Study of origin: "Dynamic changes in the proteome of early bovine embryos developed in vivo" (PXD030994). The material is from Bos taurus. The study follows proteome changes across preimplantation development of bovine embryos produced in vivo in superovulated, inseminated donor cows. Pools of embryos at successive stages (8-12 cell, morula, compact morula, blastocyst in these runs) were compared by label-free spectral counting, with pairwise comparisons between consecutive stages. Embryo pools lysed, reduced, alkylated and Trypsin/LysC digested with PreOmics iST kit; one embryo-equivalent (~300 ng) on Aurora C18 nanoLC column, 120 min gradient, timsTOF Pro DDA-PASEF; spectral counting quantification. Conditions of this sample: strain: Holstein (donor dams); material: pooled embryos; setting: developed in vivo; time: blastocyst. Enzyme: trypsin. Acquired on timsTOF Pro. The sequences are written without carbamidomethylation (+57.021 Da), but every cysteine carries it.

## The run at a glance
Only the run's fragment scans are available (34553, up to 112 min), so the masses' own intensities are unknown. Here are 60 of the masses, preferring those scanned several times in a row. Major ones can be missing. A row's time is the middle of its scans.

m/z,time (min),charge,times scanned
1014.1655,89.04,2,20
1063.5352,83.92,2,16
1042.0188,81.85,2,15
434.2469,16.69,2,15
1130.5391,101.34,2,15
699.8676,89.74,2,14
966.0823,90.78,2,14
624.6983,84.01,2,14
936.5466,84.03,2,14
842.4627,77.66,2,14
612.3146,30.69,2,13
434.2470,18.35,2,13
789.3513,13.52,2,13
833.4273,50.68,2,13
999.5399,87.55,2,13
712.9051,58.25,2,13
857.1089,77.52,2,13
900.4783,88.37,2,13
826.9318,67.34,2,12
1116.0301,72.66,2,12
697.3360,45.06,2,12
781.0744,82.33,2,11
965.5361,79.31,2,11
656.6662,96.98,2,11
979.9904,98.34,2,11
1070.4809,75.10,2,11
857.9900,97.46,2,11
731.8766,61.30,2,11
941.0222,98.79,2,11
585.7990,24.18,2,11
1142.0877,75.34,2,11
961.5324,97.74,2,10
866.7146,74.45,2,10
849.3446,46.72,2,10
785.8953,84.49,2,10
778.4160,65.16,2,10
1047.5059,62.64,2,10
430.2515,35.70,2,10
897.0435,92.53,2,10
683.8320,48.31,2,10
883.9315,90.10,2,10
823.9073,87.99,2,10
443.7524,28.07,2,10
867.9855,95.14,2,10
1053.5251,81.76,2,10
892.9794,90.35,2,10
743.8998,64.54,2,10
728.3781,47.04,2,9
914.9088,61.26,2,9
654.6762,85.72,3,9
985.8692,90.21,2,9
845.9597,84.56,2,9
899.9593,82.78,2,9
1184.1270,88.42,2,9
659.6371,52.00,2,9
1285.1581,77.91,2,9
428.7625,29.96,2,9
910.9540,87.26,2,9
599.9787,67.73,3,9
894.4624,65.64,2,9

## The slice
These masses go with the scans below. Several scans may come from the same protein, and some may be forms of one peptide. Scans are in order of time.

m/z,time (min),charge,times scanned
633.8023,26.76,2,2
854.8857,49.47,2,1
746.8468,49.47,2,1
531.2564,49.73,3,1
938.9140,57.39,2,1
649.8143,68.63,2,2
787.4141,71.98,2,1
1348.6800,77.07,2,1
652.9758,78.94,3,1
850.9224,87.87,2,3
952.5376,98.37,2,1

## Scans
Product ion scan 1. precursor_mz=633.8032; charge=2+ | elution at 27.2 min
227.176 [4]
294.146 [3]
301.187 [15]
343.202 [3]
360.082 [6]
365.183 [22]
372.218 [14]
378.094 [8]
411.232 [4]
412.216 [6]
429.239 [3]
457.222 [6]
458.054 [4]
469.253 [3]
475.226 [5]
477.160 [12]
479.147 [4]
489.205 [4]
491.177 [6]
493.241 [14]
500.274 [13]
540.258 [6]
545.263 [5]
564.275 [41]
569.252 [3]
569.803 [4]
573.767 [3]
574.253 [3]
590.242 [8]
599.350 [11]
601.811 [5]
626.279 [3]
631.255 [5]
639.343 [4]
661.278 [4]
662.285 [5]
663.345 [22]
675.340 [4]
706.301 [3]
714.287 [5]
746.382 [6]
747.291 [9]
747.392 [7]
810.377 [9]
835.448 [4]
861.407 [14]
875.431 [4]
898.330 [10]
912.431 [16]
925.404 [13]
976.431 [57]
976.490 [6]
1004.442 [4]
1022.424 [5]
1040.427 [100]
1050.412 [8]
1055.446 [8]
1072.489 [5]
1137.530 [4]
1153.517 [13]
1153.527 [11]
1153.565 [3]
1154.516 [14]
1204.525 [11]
First choice: LIDDM[Oxidation]VAQAM[Oxidation]K - secure, 99%
Matched peaks: y9 at 1040.427; y9-CH4SO at 976.431; y5 at 564.275; y3 at 365.183; y6 at 663.345; y3-CH4SO at 301.187; y8-CH4SO at 861.407; y4 at 493.241; y8 at 925.404; DDM[Oxidation]V internal at 477.160; y6-CH4SO at 599.350; y10 at 1153.527; y7 at 810.377; DDM[Oxidation] internal at 378.094; b4 at 457.222; y7-CH4SO at 746.382; b5-CH4SO at 540.258; IDDM[Oxidation] internal at 491.177; y4-H2O at 475.226; y9-H2O at 1022.424; b2 at 227.176; y2 at 294.146; y4-CH4SO at 429.239

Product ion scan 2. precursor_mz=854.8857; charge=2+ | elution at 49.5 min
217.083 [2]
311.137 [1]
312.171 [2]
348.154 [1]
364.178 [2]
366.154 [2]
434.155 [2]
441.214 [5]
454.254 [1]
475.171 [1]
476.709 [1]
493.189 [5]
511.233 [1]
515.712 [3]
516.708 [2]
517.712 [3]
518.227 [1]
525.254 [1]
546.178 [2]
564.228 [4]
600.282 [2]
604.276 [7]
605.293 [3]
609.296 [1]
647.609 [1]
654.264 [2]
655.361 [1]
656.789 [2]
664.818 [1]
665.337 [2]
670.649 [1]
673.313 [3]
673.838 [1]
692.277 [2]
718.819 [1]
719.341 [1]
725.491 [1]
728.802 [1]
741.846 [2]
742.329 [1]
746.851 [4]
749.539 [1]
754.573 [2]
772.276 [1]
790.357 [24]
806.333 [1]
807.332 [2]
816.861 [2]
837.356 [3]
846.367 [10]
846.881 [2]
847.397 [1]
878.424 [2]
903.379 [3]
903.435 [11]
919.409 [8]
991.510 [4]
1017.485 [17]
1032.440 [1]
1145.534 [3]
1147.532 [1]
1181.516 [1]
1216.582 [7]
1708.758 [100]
First choice: SEFEAQNIWYEHR - secure, 99%
Matched peaks: prec at 1708.758; y5 at 790.357; y7 at 1017.485; y6 at 903.435; prec-NH3 2+ at 846.367; b8 at 919.409; y4 at 604.276; y9 at 1216.582; b4 at 493.189; y3 at 441.214; b5 at 564.228; y11 2+ at 746.851; y8 at 1145.534; y10 2+ at 673.313; b2 at 217.083; y2 at 312.171; b6 at 692.277; y9-NH3 2+ at 600.282; FEA internal at 348.154; b4-H2O at 475.171; y10-NH3 2+ at 664.818; b7 at 806.333

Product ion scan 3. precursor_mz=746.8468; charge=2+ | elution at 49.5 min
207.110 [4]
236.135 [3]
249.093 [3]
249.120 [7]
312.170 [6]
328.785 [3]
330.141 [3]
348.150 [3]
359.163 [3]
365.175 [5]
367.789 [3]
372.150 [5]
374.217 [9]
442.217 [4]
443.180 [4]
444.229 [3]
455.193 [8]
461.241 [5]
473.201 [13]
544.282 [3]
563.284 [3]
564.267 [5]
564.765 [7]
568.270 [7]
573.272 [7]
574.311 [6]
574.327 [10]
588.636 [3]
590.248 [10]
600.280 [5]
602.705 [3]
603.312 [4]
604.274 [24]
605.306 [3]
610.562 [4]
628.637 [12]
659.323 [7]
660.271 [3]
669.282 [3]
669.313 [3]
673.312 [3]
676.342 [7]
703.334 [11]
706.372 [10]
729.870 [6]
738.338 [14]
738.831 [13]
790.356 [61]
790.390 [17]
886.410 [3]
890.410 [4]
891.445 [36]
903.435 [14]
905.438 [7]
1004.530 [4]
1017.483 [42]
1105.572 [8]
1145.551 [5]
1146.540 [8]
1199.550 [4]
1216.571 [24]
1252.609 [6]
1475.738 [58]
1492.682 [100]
Against scan 2, this peptide measures about 216.08 Da lighter. Shared peaks include that scan's y2, y4, y5, y6, y7, y8, y9 and y10 2+. Shifted by that mass: scan 2's b5 to 348.150 (b3 here), b7 to 590.248 (b5 here), b8 to 703.334 (b6 here).
First choice: FEAQNIWYEHR - secure, 99%
Matched peaks: prec at 1492.682; y5 at 790.356; y7 at 1017.483; y4 at 604.274; y9 at 1216.571; prec-NH3 2+ at 738.338; y6 at 903.435; b6 at 703.334; b5 at 590.248; a2 at 249.120; y8 2+ at 573.272; y8-NH3 2+ at 564.765; y2 at 312.170; y9-NH3 2+ at 600.280; y8 at 1145.551; y8-H2O 2+ at 564.267; y9-NH3 at 1199.550; b3 at 348.150; y10 2+ at 673.312; y6-NH3 at 886.410; b3-H2O at 330.141

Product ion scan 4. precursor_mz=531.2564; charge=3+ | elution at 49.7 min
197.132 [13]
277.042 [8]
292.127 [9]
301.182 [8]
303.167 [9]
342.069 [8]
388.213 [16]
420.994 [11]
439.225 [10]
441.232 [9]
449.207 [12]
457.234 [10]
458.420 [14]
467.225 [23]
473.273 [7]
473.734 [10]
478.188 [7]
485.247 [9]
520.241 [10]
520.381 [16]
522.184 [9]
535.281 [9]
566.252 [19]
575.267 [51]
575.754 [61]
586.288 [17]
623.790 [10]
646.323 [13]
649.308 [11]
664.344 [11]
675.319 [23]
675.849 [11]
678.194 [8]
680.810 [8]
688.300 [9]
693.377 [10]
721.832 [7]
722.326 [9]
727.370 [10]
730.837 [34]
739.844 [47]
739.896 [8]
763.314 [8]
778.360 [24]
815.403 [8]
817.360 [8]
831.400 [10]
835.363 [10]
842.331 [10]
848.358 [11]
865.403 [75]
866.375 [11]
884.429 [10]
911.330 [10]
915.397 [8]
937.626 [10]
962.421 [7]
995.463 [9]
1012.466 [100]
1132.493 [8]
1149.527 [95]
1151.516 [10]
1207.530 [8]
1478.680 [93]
First choice: IESIHFSDQFSGPK - secure, 99%
Matched peaks: y9 at 1012.466; y10 at 1149.527; y13 at 1478.680; y8 at 865.403; y10 2+ at 575.267; y13 2+ at 739.844; y13-H2O 2+ at 730.837; y7 at 778.360; y12 2+ at 675.319; y10-H2O 2+ at 566.252; y4 at 388.213; y6-NH3 at 646.323; y8-NH3 at 848.358; b6 at 727.370; b9-H2O 2+ at 520.241; y5 at 535.281; FSG internal at 292.127; SIHF internal at 485.247; y10-NH3 at 1132.493; y3 at 301.182; FSDQ internal at 478.188

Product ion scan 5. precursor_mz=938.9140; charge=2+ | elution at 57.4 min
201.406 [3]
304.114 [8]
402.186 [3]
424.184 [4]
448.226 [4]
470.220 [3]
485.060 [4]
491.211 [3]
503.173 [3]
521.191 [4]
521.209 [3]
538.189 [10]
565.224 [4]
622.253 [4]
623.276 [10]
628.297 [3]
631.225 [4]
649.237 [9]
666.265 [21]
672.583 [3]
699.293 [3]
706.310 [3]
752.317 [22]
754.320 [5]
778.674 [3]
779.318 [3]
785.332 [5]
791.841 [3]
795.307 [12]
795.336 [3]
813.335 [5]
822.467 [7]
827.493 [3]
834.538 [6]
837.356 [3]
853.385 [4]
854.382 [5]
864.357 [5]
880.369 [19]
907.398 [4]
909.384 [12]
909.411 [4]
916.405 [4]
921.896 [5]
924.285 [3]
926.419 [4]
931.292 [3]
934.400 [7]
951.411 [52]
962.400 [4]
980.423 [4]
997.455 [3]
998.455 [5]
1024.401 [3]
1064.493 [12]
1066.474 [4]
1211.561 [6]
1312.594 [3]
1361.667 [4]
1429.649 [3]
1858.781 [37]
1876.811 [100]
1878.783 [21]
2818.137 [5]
First choice: TSDFNTFLAQEGCTTGK - secure, 99%
Matched peaks: prec at 1876.811; y9 at 951.411; y7 at 752.317; b6 at 666.265; y8 at 880.369; y10 at 1064.493; b8-NH3 at 909.384; y6 at 623.276; b6-NH3 at 649.237; b3 at 304.114; y11 at 1211.561; b7 at 813.335; b5 at 565.224; b9-NH3 at 980.423; b8 at 926.419; y12 at 1312.594; b9 at 997.455

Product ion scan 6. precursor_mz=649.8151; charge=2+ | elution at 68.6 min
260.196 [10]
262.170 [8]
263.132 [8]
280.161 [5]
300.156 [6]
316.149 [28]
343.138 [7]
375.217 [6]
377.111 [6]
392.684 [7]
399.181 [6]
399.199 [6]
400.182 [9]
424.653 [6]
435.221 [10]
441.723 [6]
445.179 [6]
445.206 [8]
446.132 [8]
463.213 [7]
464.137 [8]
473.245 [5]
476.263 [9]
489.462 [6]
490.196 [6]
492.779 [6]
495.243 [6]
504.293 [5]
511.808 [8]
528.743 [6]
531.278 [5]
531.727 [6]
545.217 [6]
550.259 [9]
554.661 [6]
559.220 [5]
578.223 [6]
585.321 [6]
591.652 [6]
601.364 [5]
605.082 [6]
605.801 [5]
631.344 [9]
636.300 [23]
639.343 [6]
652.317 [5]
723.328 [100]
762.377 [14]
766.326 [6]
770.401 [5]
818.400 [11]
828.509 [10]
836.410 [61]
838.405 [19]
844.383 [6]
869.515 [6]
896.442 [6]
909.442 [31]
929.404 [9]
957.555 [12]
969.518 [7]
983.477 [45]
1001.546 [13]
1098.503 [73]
First choice: SLDFLSCTDLK - secure, 99%
Matched peaks: y6 at 723.328; y9 at 1098.503; y7 at 836.410; y8 at 983.477; b3 at 316.149; y5 at 636.300; y7-H2O at 818.400; y2 at 260.196; a4 at 435.221; y4 at 476.263; b4-H2O at 445.206; SCTD internal at 464.137; b4 at 463.213; y3 at 375.217; CTDL internal at 490.196; CTD internal at 377.111

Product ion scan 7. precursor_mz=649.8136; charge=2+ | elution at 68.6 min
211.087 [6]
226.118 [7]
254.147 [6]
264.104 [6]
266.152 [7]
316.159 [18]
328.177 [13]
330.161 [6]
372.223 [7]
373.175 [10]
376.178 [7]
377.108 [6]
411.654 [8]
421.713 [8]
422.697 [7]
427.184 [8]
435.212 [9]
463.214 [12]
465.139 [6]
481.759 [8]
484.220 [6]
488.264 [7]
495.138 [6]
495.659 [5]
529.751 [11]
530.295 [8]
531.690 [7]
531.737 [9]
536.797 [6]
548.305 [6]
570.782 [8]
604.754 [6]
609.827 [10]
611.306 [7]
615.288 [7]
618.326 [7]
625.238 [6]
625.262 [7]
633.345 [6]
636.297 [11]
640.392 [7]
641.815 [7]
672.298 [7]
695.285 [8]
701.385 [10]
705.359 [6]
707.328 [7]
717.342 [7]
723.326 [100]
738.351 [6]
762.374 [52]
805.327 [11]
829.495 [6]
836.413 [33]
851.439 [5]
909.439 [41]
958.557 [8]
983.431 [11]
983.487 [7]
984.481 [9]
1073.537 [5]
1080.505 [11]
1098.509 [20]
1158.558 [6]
The same precursor as scan 6 and at about the same time. Recurring here: that scan's b4, y5, y6, y7, y8 and y9.
First choice: SLDFLSCTDLK - secure, 99%
Matched peaks: y6 at 723.326; y7 at 836.413; y9 at 1098.509; b4 at 463.214; y9-H2O at 1080.505; y5 at 636.297; y8 at 983.487; CTD internal at 377.108; TDL internal at 330.161

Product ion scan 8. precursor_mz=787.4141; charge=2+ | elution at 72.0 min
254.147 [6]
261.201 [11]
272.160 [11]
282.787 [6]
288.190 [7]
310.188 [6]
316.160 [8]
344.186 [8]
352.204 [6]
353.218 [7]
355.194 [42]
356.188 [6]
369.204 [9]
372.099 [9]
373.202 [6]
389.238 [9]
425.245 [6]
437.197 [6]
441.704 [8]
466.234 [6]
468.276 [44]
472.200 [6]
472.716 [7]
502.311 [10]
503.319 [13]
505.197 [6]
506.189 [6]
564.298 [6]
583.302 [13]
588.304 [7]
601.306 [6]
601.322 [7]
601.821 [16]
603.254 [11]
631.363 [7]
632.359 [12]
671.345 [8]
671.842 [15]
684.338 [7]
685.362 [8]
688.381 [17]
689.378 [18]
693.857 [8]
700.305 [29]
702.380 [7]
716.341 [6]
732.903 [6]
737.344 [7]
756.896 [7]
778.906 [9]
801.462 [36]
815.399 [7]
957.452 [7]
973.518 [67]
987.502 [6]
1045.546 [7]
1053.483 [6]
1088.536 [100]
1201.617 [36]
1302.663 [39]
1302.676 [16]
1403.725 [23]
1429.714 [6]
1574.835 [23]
First choice: AVTTIDGDLGELELK - secure, 99%
Matched peaks: y10 at 1088.536; y9 at 973.518; b5-H2O at 468.276; b4-H2O at 355.194; y11 at 1201.617; y7 at 801.462; y13 at 1403.725; y6 at 688.381; y12 at 1302.676; b6-H2O at 583.302; b3 at 272.160; y3 at 389.238; prec-NH3 2+ at 778.906; y13-NH3 2+ at 693.857; b6 at 601.322; y13 2+ at 702.380; y5 at 631.363; b3-H2O at 254.147; b4 at 373.202

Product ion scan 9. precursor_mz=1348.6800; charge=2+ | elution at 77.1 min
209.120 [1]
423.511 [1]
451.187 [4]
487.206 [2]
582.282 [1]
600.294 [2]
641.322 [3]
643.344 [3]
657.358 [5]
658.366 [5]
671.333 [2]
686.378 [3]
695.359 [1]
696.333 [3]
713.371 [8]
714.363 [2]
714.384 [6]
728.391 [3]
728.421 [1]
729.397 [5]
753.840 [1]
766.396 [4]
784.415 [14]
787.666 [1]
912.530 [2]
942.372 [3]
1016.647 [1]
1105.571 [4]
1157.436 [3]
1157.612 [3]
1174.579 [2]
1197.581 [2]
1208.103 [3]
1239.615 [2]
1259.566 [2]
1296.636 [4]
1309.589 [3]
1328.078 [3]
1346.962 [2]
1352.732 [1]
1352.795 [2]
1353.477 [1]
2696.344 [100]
First choice: AGGEATLLAPSAEAGGGLTCALAPQGSLR - probable, 90%
Matched peaks: prec at 2696.344; b9 at 784.415; b8 at 713.371; y6 at 657.358; b15 at 1296.636; y23 2+ at 1105.571; b9-H2O at 766.396; y7 at 728.391; b14 at 1239.615; y9 at 912.530; b6 at 487.206; b7 at 600.294; b8-H2O at 695.359; b7-H2O at 582.282

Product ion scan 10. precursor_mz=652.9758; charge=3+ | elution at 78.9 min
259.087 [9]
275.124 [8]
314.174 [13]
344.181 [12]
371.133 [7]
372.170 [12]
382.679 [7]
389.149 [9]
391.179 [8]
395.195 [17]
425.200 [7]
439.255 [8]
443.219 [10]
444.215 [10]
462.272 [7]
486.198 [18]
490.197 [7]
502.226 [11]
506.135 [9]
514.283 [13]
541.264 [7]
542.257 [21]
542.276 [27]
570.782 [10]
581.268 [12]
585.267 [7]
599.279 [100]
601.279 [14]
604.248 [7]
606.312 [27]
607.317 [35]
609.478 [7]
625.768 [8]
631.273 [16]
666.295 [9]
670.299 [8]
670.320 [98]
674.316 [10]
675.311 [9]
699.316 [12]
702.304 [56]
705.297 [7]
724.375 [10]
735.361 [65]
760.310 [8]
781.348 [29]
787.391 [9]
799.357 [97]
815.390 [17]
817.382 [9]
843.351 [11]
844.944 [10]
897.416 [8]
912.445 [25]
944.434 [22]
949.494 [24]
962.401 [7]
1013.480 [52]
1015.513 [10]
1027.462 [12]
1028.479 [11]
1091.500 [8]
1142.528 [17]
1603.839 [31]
First choice: ALEEVCIETIEAGFM[Oxidation]TK - secure, 99%
Matched peaks: y5 at 599.279; y6 at 670.320; y7 at 799.357; y7-CH4SO at 735.361; b6 at 702.304; y9 at 1013.480; y7-H2O at 781.348; b5 at 542.276; y8 at 912.445; y9-CH4SO at 949.494; b8 at 944.434; y4 at 542.257; b7 at 815.390; y10 at 1142.528; y3 at 395.195; a5 at 514.283; b3 at 314.174; IET internal at 344.181; LEE internal at 372.170; y5-H2O at 581.268; b9-H2O at 1027.462; y12-H2O 2+ at 699.316; EVCI internal at 502.226; a6 at 674.316; b4 at 443.219; a7 at 787.391; EE internal at 259.087; y7-H2O 2+ at 391.179; b4-H2O at 425.200

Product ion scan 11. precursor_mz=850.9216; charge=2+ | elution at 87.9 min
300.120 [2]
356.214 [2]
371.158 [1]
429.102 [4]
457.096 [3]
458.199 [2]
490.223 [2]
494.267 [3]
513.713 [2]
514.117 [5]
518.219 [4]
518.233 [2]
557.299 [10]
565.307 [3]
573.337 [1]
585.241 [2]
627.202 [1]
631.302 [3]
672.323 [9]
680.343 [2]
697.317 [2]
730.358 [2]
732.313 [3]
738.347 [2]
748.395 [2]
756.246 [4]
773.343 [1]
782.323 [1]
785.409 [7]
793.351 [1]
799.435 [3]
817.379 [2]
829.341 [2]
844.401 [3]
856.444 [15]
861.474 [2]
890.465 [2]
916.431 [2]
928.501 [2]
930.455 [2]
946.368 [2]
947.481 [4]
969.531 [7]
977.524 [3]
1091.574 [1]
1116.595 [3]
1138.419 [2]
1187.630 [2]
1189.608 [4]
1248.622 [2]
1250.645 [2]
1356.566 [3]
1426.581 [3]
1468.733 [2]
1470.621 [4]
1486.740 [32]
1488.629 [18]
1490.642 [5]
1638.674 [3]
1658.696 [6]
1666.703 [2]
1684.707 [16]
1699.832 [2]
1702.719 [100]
First choice: DVPSDAFIALDPLGDR - secure, 99%
Matched peaks: y14 at 1486.740; y8 at 856.444; y5 at 557.299; y6 at 672.323; y7 at 785.409; y9 at 969.531; PSDAF internal at 518.219; PSDAFI internal at 631.302; b7 at 732.313; y10 at 1116.595; b9 at 916.431; y14-H2O at 1468.733; b6 at 585.241; y11 at 1187.630

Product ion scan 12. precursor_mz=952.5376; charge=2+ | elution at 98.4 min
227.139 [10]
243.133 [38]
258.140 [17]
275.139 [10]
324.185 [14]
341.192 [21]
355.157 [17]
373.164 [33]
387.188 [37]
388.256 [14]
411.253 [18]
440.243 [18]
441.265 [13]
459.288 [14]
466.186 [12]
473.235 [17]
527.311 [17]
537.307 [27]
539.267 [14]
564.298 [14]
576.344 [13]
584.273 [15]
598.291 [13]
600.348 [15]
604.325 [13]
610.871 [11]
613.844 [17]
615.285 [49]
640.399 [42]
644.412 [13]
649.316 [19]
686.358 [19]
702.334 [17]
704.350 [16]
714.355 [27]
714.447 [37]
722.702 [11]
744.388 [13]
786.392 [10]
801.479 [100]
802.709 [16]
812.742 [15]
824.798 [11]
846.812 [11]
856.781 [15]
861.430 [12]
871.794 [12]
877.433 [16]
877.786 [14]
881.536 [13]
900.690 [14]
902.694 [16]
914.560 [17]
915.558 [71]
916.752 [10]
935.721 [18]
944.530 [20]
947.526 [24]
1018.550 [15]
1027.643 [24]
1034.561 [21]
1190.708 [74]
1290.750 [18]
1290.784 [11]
First choice: ELVSGEVYLLSALAALQK - probable, 90%
Matched peaks: y8 at 801.479; y11 at 1190.708; b6 at 615.285; b2 at 243.133; y7 at 714.447; b7 at 714.355; y10 at 1027.643; y2-NH3 at 258.140; y9 at 914.560; b8 at 877.433; y4 at 459.288; y3 at 388.256; b3-H2O at 324.185

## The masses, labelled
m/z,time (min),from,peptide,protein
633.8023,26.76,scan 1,LIDDM[Oxidation]VAQAM[Oxidation]K,IDH1
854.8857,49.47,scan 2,SEFEAQNIWYEHR,IDH1
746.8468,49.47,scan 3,FEAQNIWYEHR,IDH1
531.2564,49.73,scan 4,IESIHFSDQFSGPK,CCDC47
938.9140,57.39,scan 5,TSDFNTFLAQEGCTTGK,CHORDC1
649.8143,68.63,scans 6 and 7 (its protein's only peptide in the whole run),SLDFLSCTDLK,NPL (rests on one peptide)
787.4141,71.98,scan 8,AVTTIDGDLGELELK,TMA16
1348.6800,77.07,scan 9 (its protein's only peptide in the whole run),AGGEATLLAPSAEAGGGLTCALAPQGSLR,POLR1G (rests on one peptide)
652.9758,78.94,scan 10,ALEEVCIETIEAGFM[Oxidation]TK,IDH1
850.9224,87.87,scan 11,DVPSDAFIALDPLGDR,DAB2
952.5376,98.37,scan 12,ELVSGEVYLLSALAALQK,HEATR1

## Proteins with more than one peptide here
- Scans 1, 2, 3 and 10: 4 peptides of Isocitrate dehydrogenase [NADP] cytoplasmic (IDH1, Q9XSG3). These scans cover residues 237-260 and 358-374 of its 414 residues.